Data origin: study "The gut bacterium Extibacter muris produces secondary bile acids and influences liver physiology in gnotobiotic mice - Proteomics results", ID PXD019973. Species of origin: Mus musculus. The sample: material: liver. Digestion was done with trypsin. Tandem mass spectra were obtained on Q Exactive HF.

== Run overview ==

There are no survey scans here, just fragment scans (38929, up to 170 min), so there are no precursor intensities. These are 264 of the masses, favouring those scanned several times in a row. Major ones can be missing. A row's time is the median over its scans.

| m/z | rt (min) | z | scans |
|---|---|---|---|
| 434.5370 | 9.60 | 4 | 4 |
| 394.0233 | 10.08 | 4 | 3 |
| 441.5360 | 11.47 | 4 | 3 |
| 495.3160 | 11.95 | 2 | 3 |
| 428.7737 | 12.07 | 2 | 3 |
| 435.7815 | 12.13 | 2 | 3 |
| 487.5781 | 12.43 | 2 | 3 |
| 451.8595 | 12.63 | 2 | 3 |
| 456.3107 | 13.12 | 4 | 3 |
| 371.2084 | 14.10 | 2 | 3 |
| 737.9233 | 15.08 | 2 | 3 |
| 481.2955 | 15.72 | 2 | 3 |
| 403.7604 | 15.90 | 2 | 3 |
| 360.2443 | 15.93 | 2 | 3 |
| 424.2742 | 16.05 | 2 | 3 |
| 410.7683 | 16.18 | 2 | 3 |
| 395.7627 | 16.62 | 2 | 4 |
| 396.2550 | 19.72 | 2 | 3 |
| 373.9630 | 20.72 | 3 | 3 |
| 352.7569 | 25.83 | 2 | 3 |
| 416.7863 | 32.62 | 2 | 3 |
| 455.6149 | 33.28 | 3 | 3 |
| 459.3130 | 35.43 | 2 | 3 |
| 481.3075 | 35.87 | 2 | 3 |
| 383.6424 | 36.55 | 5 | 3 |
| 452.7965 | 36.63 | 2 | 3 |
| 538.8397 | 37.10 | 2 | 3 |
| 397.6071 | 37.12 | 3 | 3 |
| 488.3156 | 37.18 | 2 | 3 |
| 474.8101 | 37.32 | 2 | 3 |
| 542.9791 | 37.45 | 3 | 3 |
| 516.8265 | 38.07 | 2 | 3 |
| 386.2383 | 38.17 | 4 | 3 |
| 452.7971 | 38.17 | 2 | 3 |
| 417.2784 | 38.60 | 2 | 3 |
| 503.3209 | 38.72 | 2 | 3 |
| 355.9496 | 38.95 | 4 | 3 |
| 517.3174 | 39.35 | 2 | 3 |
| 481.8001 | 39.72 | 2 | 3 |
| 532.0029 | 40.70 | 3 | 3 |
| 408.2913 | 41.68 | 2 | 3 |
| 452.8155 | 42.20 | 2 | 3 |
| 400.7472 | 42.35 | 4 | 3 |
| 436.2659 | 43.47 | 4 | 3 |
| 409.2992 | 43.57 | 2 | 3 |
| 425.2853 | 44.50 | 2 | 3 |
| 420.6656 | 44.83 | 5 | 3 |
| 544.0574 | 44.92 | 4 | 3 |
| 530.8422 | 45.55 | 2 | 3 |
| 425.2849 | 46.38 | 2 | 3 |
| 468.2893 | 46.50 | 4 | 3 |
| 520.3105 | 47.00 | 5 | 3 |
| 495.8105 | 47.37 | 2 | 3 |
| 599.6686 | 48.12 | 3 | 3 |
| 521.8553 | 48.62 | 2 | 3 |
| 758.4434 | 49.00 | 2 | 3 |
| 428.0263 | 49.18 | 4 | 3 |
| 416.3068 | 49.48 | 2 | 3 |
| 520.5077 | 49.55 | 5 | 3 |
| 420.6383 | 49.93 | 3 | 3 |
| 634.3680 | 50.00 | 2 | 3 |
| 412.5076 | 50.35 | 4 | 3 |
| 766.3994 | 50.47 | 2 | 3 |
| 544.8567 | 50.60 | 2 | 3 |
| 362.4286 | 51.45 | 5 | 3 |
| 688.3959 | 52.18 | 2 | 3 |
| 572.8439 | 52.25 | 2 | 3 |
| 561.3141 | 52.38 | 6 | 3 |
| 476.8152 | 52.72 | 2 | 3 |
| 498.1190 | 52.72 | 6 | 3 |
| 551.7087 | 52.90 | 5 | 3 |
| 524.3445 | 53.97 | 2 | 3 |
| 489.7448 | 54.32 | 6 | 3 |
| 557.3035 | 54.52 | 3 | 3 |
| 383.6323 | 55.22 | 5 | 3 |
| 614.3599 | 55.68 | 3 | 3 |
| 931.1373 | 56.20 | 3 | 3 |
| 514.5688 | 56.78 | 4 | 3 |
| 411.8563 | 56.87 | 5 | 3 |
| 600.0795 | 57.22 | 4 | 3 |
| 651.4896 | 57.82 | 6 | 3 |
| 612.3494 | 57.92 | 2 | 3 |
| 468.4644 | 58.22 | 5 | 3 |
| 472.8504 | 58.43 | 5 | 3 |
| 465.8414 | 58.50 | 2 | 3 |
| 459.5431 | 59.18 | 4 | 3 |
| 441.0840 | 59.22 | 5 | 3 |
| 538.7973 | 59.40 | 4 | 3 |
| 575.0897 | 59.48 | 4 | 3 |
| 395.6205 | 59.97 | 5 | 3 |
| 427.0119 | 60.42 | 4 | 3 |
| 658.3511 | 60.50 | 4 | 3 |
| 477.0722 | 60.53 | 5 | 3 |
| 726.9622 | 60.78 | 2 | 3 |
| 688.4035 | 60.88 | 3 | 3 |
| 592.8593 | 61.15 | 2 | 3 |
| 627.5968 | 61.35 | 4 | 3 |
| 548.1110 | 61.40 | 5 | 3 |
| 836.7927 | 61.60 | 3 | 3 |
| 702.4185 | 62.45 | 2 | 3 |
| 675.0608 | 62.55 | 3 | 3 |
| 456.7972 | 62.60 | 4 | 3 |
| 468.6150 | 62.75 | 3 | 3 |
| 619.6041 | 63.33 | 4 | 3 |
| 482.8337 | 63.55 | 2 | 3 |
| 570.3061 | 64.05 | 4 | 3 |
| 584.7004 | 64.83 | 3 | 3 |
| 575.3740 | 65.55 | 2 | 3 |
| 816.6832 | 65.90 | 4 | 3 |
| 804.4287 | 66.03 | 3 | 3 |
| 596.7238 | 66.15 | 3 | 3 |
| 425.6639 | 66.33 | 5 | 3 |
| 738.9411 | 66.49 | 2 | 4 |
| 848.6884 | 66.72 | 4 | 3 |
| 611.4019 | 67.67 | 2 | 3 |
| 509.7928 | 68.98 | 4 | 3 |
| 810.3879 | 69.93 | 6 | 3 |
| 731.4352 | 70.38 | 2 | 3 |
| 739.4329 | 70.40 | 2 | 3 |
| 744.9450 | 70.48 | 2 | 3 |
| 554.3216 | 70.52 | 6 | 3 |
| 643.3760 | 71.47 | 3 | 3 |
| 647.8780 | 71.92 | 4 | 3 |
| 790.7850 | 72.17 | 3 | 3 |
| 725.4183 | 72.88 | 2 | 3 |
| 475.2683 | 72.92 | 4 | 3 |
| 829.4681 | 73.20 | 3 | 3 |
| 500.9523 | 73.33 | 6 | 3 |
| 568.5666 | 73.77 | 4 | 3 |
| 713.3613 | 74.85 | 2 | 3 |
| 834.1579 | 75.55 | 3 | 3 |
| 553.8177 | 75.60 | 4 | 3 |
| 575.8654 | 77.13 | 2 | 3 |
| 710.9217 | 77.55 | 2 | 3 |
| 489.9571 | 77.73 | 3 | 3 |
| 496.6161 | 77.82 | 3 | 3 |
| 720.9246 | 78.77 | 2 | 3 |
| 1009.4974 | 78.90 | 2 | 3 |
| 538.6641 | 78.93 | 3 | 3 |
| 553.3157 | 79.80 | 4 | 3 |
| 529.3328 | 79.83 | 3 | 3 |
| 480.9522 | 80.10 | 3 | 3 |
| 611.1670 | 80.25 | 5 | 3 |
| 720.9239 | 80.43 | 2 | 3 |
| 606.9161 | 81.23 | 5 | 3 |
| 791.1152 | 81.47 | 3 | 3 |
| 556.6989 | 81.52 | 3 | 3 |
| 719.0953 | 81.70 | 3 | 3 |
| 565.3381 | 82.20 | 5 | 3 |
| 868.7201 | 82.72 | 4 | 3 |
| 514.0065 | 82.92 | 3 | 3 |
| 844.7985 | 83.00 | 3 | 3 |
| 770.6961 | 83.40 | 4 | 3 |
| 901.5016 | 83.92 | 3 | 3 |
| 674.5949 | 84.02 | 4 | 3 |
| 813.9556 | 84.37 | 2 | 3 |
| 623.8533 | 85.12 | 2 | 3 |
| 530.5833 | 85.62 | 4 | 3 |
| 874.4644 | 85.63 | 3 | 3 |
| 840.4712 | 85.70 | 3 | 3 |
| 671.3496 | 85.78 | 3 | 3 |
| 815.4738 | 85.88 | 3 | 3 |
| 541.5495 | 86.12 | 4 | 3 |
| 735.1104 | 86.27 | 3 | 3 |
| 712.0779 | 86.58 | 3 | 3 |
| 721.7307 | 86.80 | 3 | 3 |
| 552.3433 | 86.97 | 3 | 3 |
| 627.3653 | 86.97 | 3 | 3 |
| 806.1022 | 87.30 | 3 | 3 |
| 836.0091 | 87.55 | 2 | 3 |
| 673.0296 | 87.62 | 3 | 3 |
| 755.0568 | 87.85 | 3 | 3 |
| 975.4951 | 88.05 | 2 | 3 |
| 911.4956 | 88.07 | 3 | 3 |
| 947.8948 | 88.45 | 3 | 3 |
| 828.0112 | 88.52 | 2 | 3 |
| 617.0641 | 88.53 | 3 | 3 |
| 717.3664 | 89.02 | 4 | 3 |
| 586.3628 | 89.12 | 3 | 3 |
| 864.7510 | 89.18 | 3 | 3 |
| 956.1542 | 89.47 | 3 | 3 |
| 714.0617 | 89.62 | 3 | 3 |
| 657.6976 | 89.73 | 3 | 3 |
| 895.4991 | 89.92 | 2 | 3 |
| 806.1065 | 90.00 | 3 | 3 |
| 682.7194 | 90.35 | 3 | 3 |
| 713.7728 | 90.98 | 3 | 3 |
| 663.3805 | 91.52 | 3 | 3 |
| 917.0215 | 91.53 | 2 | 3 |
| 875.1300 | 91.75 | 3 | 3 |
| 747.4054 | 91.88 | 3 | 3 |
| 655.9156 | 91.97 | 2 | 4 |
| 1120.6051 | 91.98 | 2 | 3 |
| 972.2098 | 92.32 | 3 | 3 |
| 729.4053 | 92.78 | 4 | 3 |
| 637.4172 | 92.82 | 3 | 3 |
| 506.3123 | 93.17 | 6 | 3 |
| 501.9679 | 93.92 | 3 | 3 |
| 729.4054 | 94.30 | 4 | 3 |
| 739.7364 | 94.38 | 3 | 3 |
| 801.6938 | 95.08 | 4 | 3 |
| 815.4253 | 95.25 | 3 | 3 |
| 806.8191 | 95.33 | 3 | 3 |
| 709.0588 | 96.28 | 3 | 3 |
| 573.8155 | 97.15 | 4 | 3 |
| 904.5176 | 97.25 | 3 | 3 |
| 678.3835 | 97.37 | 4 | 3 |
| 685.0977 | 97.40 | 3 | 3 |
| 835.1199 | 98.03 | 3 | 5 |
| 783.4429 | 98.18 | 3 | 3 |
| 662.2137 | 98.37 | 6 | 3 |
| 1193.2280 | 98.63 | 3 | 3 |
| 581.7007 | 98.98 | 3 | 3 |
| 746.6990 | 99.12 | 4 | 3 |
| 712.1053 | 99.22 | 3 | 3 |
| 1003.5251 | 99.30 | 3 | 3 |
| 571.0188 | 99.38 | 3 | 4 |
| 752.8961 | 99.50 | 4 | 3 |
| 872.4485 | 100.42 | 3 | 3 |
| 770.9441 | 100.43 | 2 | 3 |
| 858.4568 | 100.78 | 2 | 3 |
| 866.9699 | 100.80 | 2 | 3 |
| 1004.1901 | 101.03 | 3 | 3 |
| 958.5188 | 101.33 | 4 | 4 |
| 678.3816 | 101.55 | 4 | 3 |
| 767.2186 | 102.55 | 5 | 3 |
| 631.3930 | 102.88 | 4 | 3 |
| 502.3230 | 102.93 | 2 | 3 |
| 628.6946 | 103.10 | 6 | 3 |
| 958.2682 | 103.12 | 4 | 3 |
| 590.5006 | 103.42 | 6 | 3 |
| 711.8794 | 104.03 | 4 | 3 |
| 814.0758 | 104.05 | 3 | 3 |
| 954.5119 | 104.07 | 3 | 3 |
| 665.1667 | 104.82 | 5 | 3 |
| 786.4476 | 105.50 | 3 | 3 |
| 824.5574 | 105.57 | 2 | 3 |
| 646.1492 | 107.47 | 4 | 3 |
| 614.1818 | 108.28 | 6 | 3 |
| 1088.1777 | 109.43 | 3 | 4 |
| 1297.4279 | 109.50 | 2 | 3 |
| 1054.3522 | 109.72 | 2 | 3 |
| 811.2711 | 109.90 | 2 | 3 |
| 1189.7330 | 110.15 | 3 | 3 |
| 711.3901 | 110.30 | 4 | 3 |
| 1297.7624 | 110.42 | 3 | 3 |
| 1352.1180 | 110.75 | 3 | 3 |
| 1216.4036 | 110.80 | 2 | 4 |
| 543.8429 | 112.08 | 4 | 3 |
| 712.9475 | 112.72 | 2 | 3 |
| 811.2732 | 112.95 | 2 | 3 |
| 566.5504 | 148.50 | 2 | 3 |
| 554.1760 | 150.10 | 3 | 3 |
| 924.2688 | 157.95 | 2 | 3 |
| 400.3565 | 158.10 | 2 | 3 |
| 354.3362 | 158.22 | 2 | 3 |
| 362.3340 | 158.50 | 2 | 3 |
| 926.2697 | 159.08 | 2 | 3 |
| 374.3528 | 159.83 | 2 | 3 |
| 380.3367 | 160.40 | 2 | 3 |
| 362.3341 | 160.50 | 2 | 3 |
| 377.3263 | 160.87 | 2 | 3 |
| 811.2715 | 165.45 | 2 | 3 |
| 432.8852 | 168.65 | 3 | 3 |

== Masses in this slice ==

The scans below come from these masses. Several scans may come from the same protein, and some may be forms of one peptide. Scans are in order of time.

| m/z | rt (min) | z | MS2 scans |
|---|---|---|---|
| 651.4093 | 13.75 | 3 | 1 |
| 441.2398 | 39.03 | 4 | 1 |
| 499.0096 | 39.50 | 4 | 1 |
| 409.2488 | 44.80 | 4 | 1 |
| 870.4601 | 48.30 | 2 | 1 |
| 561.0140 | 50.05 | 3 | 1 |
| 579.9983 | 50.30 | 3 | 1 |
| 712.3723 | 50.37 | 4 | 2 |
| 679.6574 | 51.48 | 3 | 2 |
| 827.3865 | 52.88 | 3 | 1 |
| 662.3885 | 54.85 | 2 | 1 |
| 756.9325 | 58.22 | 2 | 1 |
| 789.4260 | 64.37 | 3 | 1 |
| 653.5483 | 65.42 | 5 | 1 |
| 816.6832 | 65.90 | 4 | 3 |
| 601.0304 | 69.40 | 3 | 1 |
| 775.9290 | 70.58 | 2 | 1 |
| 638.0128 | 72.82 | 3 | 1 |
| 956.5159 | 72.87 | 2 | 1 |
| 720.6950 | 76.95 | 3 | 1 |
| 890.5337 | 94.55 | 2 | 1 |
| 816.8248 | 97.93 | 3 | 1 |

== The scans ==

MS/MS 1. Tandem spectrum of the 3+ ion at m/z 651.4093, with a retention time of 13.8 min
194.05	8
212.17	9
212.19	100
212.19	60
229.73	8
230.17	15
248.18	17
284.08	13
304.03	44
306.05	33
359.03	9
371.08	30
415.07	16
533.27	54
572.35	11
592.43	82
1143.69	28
Ions assigned: -
Putative peptide: unidentified

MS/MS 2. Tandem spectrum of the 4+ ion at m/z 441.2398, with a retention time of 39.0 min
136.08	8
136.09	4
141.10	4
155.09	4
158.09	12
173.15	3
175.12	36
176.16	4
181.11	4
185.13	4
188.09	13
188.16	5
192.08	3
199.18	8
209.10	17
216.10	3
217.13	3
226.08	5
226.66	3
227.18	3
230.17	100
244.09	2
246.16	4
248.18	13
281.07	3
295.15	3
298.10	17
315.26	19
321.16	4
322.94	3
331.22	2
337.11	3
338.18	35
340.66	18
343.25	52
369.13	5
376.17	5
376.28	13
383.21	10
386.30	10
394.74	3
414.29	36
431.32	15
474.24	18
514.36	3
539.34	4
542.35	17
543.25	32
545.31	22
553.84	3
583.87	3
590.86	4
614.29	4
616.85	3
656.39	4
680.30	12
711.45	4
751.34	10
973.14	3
Ions assigned:
158.09 → y1-NH3
175.12 → y1
181.11 → internal AH-CO
185.13 → internal IA
199.18 → internal LI-CO
209.10 → internal AH
216.10 → internal NE-CO
226.08 → internal NE-H2O
227.18 → internal LI
230.17 → cleaved tag
244.09 → internal NE
246.16 → y2
298.10 → internal HC(cam)
315.26 → a1
340.66 → y5^2
343.25 → b1
369.13 → internal AHC(cam)
376.17 → y6^2
383.21 → y3
386.30 → a2
414.29 → b2
514.36 → a3
542.35 → b3
543.25 → y4
656.39 → b4
680.30 → y5
751.34 → y6
Putative peptide: (tmt)-LAQNELIAHC(cam)HAR
Probability correct: 99%
From: Aldo-keto reductase family 1 member A1 (Akr1a1, Q9JII6)

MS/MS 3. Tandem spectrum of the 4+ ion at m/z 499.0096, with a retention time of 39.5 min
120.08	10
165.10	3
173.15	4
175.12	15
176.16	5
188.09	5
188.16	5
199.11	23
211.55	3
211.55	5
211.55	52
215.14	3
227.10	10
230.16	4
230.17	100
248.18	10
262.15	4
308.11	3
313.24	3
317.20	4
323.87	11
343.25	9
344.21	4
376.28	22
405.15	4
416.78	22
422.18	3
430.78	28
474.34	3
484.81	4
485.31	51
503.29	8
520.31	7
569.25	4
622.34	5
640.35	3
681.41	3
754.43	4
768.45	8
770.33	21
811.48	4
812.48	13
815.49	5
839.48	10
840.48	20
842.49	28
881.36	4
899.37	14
Ions assigned:
120.08 → imm. F
175.12 → y1
230.17 → cleaved tag
262.15 → y2
343.25 → b1
405.15 → y3-NH3
422.18 → y3
430.78 → b3^2
503.29 → b2
569.25 → y4
770.33 → y6
881.36 → y7-H2O
899.37 → y7
Putative peptide: (tmt)-IC(cam)K(tmt)HPESNFC(cam)SR
Probability correct: 99%
From: Alcohol dehydrogenase 1 (Adh1, P00329)

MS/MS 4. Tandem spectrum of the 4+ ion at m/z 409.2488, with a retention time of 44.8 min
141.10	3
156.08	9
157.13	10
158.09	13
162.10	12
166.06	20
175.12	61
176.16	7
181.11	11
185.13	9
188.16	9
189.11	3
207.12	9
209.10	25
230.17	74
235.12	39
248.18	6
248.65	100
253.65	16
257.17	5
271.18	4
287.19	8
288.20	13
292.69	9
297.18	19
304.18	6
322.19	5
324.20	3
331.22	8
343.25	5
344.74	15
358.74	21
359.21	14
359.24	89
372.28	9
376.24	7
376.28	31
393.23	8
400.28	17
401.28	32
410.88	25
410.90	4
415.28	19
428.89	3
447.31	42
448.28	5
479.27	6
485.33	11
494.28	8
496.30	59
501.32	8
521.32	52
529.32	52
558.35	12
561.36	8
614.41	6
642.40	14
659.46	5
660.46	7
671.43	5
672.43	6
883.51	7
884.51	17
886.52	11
Ions assigned:
157.13 → internal AL-CO
158.09 → y1-NH3
175.12 → y1
181.11 → internal HA-CO
185.13 → internal AL
207.12 → internal PH-CO
209.10 → internal HA
230.17 → cleaved tag
235.12 → internal PH
248.65 → y4^2
271.18 → y2-NH3
288.20 → y2
297.18 → y5^2
322.19 → internal HAL
331.22 → a1
358.74 → b2^2
359.21 → b1
359.24 → y3
415.28 → b3^2
479.27 → y4-NH3
496.30 → y4
521.32 → b5^2
Putative peptide: (tmt)-EK(tmt)IPDPHALR
Probability correct: 99%
From: Oxaloacetate tautomerase FAHD1, mitochondrial (Fahd1, Q8R0F8)

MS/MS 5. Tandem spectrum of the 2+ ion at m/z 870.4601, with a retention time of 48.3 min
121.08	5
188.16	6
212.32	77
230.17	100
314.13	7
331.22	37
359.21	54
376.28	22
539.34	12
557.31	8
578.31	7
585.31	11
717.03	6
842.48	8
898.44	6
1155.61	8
Ions assigned:
230.17 → cleaved tag
314.13 → internal PTD
331.22 → a1
359.21 → b1
376.28 → y1
539.34 → y2
557.31 → a3
578.31 → y8^2
585.31 → b3
842.48 → y5
898.44 → b6
1155.61 → y8
Putative peptide: (tmt)-EPEPTDTTTYK(tmt)
Probability correct: 99%
From: NADH:ubiquinone oxidoreductase core subunit V3 (Ndufv3, Q3U422)

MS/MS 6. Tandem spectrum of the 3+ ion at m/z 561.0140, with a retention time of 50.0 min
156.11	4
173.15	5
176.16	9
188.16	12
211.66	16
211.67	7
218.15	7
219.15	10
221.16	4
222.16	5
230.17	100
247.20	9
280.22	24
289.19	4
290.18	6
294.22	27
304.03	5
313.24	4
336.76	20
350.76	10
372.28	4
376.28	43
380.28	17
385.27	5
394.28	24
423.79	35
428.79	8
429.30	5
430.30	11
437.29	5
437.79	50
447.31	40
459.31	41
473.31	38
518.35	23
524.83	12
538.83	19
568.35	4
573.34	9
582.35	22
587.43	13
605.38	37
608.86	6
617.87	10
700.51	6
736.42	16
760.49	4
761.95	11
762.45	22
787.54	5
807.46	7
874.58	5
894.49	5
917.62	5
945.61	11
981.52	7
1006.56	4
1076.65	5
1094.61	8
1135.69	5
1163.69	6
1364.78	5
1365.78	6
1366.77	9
Ions assigned:
230.17 → cleaved tag
294.22 → b1^2
350.76 → b2^2
376.28 → y1
385.27 → b3-H2O^2
394.28 → b3^2
428.79 → b4-H2O^2
429.30 → y2-H2O
437.79 → b4^2
447.31 → y2
473.31 → b5^2
518.35 → y3
538.83 → b6^2
573.34 → b7-H2O^2
582.35 → b7^2
587.43 → b1
605.38 → y4
608.86 → b8-H2O^2
617.87 → b8^2
700.51 → b2
736.42 → y5
787.54 → b3
807.46 → y6
874.58 → b4
894.49 → y7
917.62 → a5
945.61 → b5
981.52 → y8
1076.65 → b6
1094.61 → y9
1135.69 → a7
1163.69 → b7
Putative peptide: (tmt)-K(tmt)LSSAMSAAK(tmt)
Probability correct: 99%
From: Malate dehydrogenase, cytoplasmic (Mdh1, P14152)

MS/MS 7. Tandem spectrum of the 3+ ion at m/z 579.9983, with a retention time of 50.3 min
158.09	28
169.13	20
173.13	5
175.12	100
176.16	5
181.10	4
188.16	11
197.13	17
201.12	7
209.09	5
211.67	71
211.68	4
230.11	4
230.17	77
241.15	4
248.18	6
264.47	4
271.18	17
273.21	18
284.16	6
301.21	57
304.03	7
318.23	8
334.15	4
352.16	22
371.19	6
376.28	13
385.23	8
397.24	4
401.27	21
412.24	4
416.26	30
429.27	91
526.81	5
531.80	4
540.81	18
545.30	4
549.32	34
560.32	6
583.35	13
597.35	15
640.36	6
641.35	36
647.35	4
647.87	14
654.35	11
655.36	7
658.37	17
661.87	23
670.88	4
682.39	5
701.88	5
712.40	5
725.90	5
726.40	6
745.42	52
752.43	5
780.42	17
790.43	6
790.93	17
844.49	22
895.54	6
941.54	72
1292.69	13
Ions assigned:
158.09 → y1-NH3
169.13 → internal PV-CO
173.13 → internal SL-CO
175.12 → y1
197.13 → internal PV
201.12 → internal SL
230.17 → cleaved tag
271.18 → y2-NH3
273.21 → a1
284.16 → internal PVS
301.21 → b1
371.19 → internal LEQ
397.24 → internal PVSL
401.27 → a2
412.24 → b2-NH3
416.26 → y3
429.27 → b2
531.80 → b8-H2O^2
540.81 → b8^2
545.30 → y4
549.32 → y9^2
597.35 → b9^2
641.35 → b4
654.35 → internal PVSLEQ
655.36 → y11^2
661.87 → b10^2
725.90 → b11^2
726.40 → b11^2 13C
745.42 → y6
780.42 → b5-NH3
844.49 → y7
941.54 → y8
1292.69 → y11-NH3
Putative peptide: (tmt)-AQPDRPVSLEQLR
Probability correct: 99%
From: Acireductone dioxygenase (Adi1, Q99JT9)

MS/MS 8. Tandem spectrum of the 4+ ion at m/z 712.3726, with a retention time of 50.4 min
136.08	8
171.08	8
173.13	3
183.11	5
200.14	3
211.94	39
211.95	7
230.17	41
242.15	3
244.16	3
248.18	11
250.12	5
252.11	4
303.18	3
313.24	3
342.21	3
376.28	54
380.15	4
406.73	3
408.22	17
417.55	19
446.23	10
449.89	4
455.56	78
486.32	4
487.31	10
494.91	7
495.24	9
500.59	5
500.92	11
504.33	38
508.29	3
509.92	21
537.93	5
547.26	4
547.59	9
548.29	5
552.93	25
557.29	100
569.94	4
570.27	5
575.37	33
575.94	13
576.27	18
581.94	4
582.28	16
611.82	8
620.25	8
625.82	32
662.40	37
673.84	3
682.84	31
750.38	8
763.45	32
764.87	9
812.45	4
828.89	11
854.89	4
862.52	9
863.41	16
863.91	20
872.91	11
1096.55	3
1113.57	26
Ions assigned:
136.08 → imm. Y
230.17 → cleaved tag
242.15 → internal IQ
244.16 → y2-NH3^2
252.11 → internal HN
342.21 → b4^2
376.28 → y1
380.15 → internal YES
406.73 → b5^2
417.55 → b9^3
455.56 → b10^3
486.32 → y2-H2O
487.31 → y2-NH3
504.33 → y2
509.92 → b11^3
548.29 → b8-H2O^2
552.93 → b12^3
557.29 → b8^2
575.37 → y3
581.94 → b13^3
625.82 → b9^2
662.40 → y4
673.84 → b10-H2O^2
682.84 → b10^2
763.45 → y5
812.45 → b5
828.89 → b12^2
862.52 → y6
863.41 → b13-H2O^2
863.91 → b13-H2O^2 13C
1096.55 → b8-NH3
1113.57 → b8
Putative peptide: (tmt)-RAPEEVSDHNYESIQVTSAQK(tmt)
Probability correct: 99%
From: Delta(3,5)-Delta(2,4)-dienoyl-CoA isomerase, mitochondrial (Ech1, O35459)

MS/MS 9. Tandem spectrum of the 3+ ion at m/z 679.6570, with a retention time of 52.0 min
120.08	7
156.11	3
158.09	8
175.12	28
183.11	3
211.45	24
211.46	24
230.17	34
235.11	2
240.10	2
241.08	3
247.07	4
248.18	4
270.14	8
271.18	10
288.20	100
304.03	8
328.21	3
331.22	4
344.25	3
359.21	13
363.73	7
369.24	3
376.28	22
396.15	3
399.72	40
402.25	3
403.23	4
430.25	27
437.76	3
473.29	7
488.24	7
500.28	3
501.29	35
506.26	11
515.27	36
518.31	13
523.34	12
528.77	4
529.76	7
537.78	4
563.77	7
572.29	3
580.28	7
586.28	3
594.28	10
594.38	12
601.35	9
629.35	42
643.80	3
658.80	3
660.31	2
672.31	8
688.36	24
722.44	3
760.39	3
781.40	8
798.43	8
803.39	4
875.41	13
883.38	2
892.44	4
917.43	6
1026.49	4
Ions assigned: -
Putative peptide: not identified

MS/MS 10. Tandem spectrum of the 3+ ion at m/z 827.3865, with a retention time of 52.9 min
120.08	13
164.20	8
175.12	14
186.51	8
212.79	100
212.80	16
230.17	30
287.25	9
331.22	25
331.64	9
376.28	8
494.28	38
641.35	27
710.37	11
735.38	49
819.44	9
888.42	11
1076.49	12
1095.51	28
Ions assigned:
120.08 → imm. F
175.12 → y1
230.17 → cleaved tag
331.22 → b1
494.28 → b2
641.35 → b3
710.37 → b4-H2O
735.38 → y7
888.42 → b5
1076.49 → b7
1095.51 → y11
Putative peptide: (tmt)-TYFSC(cam)TSAHTSTGDGTAMVTR
Probability correct: 90%
From: Succinate dehydrogenase [ubiquinone] flavoprotein subunit, mitochondrial (Sdha, Q8K2B3)

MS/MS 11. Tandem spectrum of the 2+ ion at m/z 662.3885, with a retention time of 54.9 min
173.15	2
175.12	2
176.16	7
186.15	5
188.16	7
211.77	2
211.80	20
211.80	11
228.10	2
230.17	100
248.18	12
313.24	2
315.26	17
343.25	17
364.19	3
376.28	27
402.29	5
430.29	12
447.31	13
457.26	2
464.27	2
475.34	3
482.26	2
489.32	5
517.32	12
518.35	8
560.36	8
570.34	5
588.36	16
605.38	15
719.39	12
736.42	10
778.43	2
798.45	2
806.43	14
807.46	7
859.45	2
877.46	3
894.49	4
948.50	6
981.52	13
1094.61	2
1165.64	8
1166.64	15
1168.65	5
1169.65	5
Against scan 6, this peptide measures about 357.26 Da lighter. Shared peaks include that scan's y1, y2, y3, y4, y5, y6, y7 and y8. Moved by the same mass: that scan's b2 to 343.25 (b1 here), b3 to 430.29 (b2 here), b4 to 517.32 (b3 here), b5 to 588.36 (b4 here), b6 to 719.39 (b5 here).
Ions assigned:
230.17 → cleaved tag
315.26 → a1
343.25 → b1
376.28 → y1
402.29 → a2
430.29 → b2
447.31 → y2
482.26 → y8-H2O^2
489.32 → a3
517.32 → b3
518.35 → y3
560.36 → a4
570.34 → b4-H2O
588.36 → b4
605.38 → y4
719.39 → b5
736.42 → y5
778.43 → a6
806.43 → b6
807.46 → y6
859.45 → b7-H2O
877.46 → b7
894.49 → y7
948.50 → b8
981.52 → y8
Putative peptide: (tmt)-LSSAMSAAK(tmt)
Probability correct: 99%
From: Malate dehydrogenase, cytoplasmic (Mdh1, P14152)

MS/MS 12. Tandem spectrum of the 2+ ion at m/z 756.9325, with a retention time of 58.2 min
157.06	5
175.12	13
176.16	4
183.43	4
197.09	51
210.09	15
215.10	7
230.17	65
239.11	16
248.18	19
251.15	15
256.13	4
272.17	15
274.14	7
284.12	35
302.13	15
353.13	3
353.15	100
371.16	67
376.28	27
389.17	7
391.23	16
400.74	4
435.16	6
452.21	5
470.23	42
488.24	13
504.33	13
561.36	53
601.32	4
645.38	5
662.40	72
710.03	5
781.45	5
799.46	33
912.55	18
Ions assigned:
197.09 → b2-H2O
215.10 → b2
230.17 → cleaved tag
239.11 → internal HT
251.15 → internal LH
274.14 → a3
284.12 → b3-H2O
302.13 → b3
371.16 → b4-H2O
376.28 → y1
389.17 → b4
470.23 → b5-H2O
488.24 → b5
504.33 → y2
561.36 → y3
601.32 → b6
645.38 → y4-NH3
662.40 → y4
781.45 → y5-H2O
799.46 → y5
912.55 → y6
Putative peptide: (ac)-TASSVLLHTGQK(tmt)
Probability correct: 99%
From: Aldo-keto reductase family 1 member A1 (Akr1a1, Q9JII6)

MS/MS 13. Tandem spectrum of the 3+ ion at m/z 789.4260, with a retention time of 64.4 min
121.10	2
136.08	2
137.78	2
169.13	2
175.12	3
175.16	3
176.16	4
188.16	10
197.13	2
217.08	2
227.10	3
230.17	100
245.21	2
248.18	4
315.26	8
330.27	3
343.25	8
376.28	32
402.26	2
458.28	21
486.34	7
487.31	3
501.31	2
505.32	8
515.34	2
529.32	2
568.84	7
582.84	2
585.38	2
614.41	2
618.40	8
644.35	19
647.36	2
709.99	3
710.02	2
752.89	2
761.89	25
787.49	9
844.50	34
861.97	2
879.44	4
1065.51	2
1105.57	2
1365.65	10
Ions assigned:
136.08 → imm. Y
227.10 → internal PE
230.17 → cleaved tag
315.26 → a1
343.25 → b1
376.28 → y1
458.28 → b2
487.31 → y2-H2O
501.31 → b5^2
505.32 → y2
529.32 → b3
582.84 → b6^2
618.40 → y3
644.35 → b4
647.36 → b7^2
752.89 → b9-H2O^2
761.89 → b9^2
844.50 → y5
861.97 → y10^2
Putative peptide: (tmt)-LDADK(tmt)YENDPELEK(tmt)
Probability correct: 99%
From: Acireductone dioxygenase (Adi1, Q99JT9)

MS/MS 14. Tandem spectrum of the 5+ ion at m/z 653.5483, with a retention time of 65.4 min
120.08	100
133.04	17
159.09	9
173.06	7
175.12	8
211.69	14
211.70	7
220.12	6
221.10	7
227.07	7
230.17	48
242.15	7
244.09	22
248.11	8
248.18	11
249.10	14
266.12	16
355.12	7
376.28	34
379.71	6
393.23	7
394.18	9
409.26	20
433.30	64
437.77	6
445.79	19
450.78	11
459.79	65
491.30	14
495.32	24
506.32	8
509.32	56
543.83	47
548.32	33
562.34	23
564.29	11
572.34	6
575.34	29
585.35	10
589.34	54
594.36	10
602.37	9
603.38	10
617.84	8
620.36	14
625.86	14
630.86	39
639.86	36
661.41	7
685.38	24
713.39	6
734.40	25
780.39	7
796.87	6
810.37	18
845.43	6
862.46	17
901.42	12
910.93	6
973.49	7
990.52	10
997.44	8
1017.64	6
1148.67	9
Ions assigned:
120.08 → imm. F
133.04 → imm. C(cam)
159.09 → imm. W
173.06 → internal DG
230.17 → cleaved tag
242.15 → internal GAL
244.09 → internal QD
266.12 → internal QH
376.28 → y1
394.18 → internal QHQ
409.26 → b3^2
433.30 → y2
450.78 → b4-H2O^2
459.79 → b4^2
509.32 → b5^2
548.32 → y3
564.29 → y7^2
589.34 → b6^2
630.86 → b7-H2O^2
639.86 → b7^2
713.39 → b8^2
734.40 → y4
845.43 → y5-NH3
862.46 → y5
973.49 → y6-NH3
990.52 → y6
1017.64 → b5
Putative peptide: (tmt)-K(tmt)TETVC(cam)TFQDGALVQHQQWDGK(tmt)
Probability correct: 99%
From: Fatty acid-binding protein 5 (Fabp5, Q05816)
Likely co-fragmented peptide: (tmt)-YIGGC(cam)C(cam)GFEPYHIR (3+, m/z 653.31): y1 175.12, b2 506.32, b4 620.36, y5 685.38, b5 780.39, b7 997.44

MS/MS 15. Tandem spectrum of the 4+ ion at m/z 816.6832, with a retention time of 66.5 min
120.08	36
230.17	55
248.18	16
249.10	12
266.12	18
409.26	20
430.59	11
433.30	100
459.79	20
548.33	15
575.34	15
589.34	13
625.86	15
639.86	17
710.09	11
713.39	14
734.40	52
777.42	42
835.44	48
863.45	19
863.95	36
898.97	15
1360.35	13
Same neutral mass as scan 14, at another charge. Shared peaks include scan 14's b3^2, b4^2, b6^2, b7^2, b8^2, y2, y3 and y4.
Ions assigned:
120.08 → imm. F
230.17 → cleaved tag
266.12 → internal QH
409.26 → b3^2
433.30 → y2
459.79 → b4^2
548.33 → y3
589.34 → b6^2
639.86 → b7^2
713.39 → b8^2
734.40 → y4
777.42 → b9^2
863.45 → b11^2
863.95 → b11^2 13C
898.97 → b12^2
Putative peptide: (tmt)-K(tmt)TETVC(cam)TFQDGALVQHQQWDGK(tmt)
Probability correct: 99%
From: Fatty acid-binding protein 5 (Fabp5, Q05816)

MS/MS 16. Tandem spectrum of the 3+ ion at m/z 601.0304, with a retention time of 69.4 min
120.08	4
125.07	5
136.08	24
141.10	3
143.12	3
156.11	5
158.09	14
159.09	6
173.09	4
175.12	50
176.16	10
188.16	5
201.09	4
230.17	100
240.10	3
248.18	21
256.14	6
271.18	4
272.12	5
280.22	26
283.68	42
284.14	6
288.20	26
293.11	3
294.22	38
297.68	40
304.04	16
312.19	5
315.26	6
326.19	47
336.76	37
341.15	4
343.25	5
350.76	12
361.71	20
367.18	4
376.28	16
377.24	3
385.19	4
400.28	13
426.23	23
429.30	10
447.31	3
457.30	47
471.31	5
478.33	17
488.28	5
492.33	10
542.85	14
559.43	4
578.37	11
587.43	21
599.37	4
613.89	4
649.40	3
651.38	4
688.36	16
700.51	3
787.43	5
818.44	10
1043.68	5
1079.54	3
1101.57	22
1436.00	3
Ions assigned:
158.09 → y1-NH3
159.09 → imm. W
175.12 → y1
230.17 → cleaved tag
271.18 → y2-NH3
288.20 → y2
294.22 → b1^2
350.76 → b2^2
367.18 → internal PWT-H2O
385.19 → internal PWT
492.33 → b4^2
542.85 → b5^2
559.43 → a1
578.37 → b6^2
587.43 → b1
613.89 → b7^2
649.40 → b8^2
700.51 → b2
818.44 → y8
1101.57 → y10
Putative peptide: (tmt)-K(tmt)IPWTAAASELR
Probability correct: 99%
From: SRA stem-loop-interacting RNA-binding protein, mitochondrial (Slirp, Q9D8T7)

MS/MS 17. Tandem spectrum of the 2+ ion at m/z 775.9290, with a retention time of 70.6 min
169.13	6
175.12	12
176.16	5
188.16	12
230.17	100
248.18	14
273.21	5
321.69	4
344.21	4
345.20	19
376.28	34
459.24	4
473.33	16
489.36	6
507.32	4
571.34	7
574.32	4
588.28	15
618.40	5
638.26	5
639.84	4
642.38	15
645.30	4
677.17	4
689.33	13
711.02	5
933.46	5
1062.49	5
Ions assigned:
230.17 → cleaved tag
345.20 → b1
376.28 → y1
459.24 → b2
489.36 → y2
588.28 → b3
618.40 → y3
689.33 → b4
933.46 → b6
1062.49 → b7
Putative peptide: (tmt)-DNETLMELK(tmt)
Probability correct: 99%
From: Tropomodulin-3 (Tmod3, Q9JHJ0)

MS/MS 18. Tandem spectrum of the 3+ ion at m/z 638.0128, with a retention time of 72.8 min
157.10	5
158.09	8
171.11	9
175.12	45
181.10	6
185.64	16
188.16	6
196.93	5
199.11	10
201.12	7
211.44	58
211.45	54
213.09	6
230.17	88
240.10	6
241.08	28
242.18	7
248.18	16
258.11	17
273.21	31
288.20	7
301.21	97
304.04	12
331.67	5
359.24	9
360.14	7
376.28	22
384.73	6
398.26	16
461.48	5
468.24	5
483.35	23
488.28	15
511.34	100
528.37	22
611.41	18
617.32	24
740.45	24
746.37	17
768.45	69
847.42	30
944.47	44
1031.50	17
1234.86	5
Ions assigned:
158.09 → y1-NH3
171.11 → internal PT-CO
175.12 → y1
181.10 → internal PT-H2O
199.11 → internal PT
201.12 → internal LS
230.17 → cleaved tag
240.10 → internal QE-H2O
258.11 → internal QE
273.21 → a1
288.20 → y2
301.21 → b1
359.24 → y3
360.14 → internal TEE
398.26 → b2
468.24 → internal PLQE
483.35 → a3
488.28 → y4
511.34 → b3
617.32 → y5
740.45 → a5
746.37 → y6
768.45 → b5
847.42 → y7
944.47 → y8
1031.50 → y9
Putative peptide: (tmt)-APLQELSPTEEEALR
Probability correct: 99%
From: 4-hydroxy-2-oxoglutarate aldolase, mitochondrial (Hoga1, Q9DCU9)

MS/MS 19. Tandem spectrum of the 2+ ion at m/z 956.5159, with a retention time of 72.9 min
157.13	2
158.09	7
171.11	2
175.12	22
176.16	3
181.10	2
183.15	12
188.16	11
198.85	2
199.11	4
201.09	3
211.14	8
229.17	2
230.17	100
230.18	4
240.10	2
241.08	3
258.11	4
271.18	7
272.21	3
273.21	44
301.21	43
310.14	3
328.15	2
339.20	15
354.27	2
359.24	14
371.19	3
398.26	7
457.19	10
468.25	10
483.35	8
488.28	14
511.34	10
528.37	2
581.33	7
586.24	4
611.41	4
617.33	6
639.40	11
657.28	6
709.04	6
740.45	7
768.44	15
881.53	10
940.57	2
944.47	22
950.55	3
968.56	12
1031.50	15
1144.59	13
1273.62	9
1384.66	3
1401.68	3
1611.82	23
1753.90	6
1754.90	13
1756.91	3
Same neutral mass as scan 18, at another charge and at about the same time. Recurring here: that scan's b3, b5, y1, y3, y4, y5, y8 and y9.
Ions assigned:
158.09 → y1-NH3
171.11 → internal PT-CO
175.12 → y1
181.10 → internal PT-H2O
183.15 → internal PL-CO
199.11 → internal PT
201.09 → internal EA
211.14 → internal PL
230.17 → cleaved tag
240.10 → internal QE-H2O
258.11 → internal QE
271.18 → y2-NH3
273.21 → a1
301.21 → b1
310.14 → internal PTE-H2O
328.15 → internal PTE
339.20 → internal PLQ
359.24 → y3
371.19 → internal LQE
398.26 → b2
457.19 → internal PTEE
468.25 → internal PLQE
483.35 → a3
488.28 → y4
511.34 → b3
581.33 → internal PLQEL
586.24 → internal PTEEE
611.41 → a4
617.33 → y5
639.40 → b4
657.28 → internal PTEEEA
740.45 → a5
768.44 → b5
881.53 → b6
940.57 → a7
944.47 → y8
950.55 → b7-H2O
968.56 → b7
1031.50 → y9
1144.59 → y10
1273.62 → y11
1384.66 → y12-NH3
1401.68 → y12
1611.82 → y14
Putative peptide: (tmt)-APLQELSPTEEEALR
Probability correct: 99%
From: 4-hydroxy-2-oxoglutarate aldolase, mitochondrial (Hoga1, Q9DCU9)

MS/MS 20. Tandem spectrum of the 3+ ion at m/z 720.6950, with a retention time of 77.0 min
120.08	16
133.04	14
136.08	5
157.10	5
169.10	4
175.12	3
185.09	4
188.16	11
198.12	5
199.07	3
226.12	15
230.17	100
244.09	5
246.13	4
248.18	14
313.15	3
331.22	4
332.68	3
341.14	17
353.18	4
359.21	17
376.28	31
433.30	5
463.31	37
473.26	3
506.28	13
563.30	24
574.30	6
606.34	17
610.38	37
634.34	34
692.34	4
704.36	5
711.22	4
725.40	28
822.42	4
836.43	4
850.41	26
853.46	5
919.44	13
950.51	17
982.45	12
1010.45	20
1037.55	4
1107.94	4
Ions assigned:
120.08 → imm. F
133.04 → imm. C(cam)
157.10 → internal SP-CO
185.09 → internal SP
198.12 → internal PQ-CO
226.12 → internal PQ
230.17 → cleaved tag
244.09 → internal QD
313.15 → internal SPQ
331.22 → a1
341.14 → internal PQD
359.21 → b1
376.28 → y1
463.31 → y2
506.28 → b2
563.30 → b3
606.34 → a4
610.38 → y3
634.34 → b4
725.40 → y4
822.42 → a6
836.43 → y5-NH3
850.41 → b6
853.46 → y5
950.51 → y6
982.45 → a7
1010.45 → b7
1037.55 → y7
Putative peptide: (tmt)-EFGASEC(cam)ISPQDFSK(tmt)
Probability correct: 99%
From: Alcohol dehydrogenase class-3 (Adh5, P28474)

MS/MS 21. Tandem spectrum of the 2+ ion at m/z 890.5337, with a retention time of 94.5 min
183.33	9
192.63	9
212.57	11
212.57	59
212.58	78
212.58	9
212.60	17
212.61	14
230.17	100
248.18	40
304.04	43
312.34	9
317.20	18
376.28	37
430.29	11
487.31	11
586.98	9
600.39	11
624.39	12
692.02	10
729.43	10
Ions assigned: -
Putative peptide: unidentified

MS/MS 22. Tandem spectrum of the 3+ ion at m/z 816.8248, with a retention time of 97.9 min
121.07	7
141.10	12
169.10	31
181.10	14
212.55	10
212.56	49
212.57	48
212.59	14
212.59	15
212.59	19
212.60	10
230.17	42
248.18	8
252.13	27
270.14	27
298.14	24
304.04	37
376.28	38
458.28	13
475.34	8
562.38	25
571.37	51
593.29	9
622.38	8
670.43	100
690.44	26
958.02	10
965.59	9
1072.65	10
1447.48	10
Ions assigned: -
Putative peptide: unidentified

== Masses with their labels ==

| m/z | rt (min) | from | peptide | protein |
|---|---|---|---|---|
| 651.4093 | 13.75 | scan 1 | unassigned | - |
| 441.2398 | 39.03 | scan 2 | (tmt)-LAQNELIAHC(cam)HAR | Akr1a1 |
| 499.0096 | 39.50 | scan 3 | (tmt)-IC(cam)K(tmt)HPESNFC(cam)SR | Adh1 |
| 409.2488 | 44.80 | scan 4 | (tmt)-EK(tmt)IPDPHALR | Fahd1 |
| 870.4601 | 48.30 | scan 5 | (tmt)-EPEPTDTTTYK(tmt) | Ndufv3 |
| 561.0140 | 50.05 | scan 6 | (tmt)-K(tmt)LSSAMSAAK(tmt) | Mdh1 |
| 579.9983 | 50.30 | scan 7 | (tmt)-AQPDRPVSLEQLR | Adi1 |
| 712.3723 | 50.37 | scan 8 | (tmt)-RAPEEVSDHNYESIQVTSAQK(tmt) | Ech1 |
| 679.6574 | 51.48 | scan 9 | unassigned | - |
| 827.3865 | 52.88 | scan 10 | (tmt)-TYFSC(cam)TSAHTSTGDGTAMVTR | Sdha |
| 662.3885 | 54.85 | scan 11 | (tmt)-LSSAMSAAK(tmt) | Mdh1 |
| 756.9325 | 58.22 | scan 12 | (ac)-TASSVLLHTGQK(tmt) | Akr1a1 |
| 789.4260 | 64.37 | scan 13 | (tmt)-LDADK(tmt)YENDPELEK(tmt) | Adi1 |
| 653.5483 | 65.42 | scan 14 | (tmt)-K(tmt)TETVC(cam)TFQDGALVQHQQWDGK(tmt) | Fabp5 |
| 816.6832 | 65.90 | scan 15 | (tmt)-K(tmt)TETVC(cam)TFQDGALVQHQQWDGK(tmt) | Fabp5 |
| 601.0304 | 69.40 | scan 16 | (tmt)-K(tmt)IPWTAAASELR | Slirp |
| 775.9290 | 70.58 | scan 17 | (tmt)-DNETLMELK(tmt) | Tmod3 |
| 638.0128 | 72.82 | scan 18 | (tmt)-APLQELSPTEEEALR | Hoga1 |
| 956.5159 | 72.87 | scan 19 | (tmt)-APLQELSPTEEEALR | Hoga1 |
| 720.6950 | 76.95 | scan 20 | (tmt)-EFGASEC(cam)ISPQDFSK(tmt) | Adh5 |
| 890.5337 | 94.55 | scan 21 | unassigned | - |
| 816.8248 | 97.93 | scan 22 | unassigned | - |

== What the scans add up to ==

- Scans 2 and 12: 2 peptides of Aldo-keto reductase family 1 member A1 (Akr1a1, Q9JII6). These scans cover residues 2-13 and 191-203 of its 325 residues.
- Scans 6 and 11: 2 peptides of Malate dehydrogenase, cytoplasmic (Mdh1, P14152). These scans cover residues 239-248 of its 334 residues.
- Scans 7 and 13: 2 peptides of Acireductone dioxygenase (Adi1, Q99JT9). These scans cover residues 20-32 and 41-54 of its 179 residues.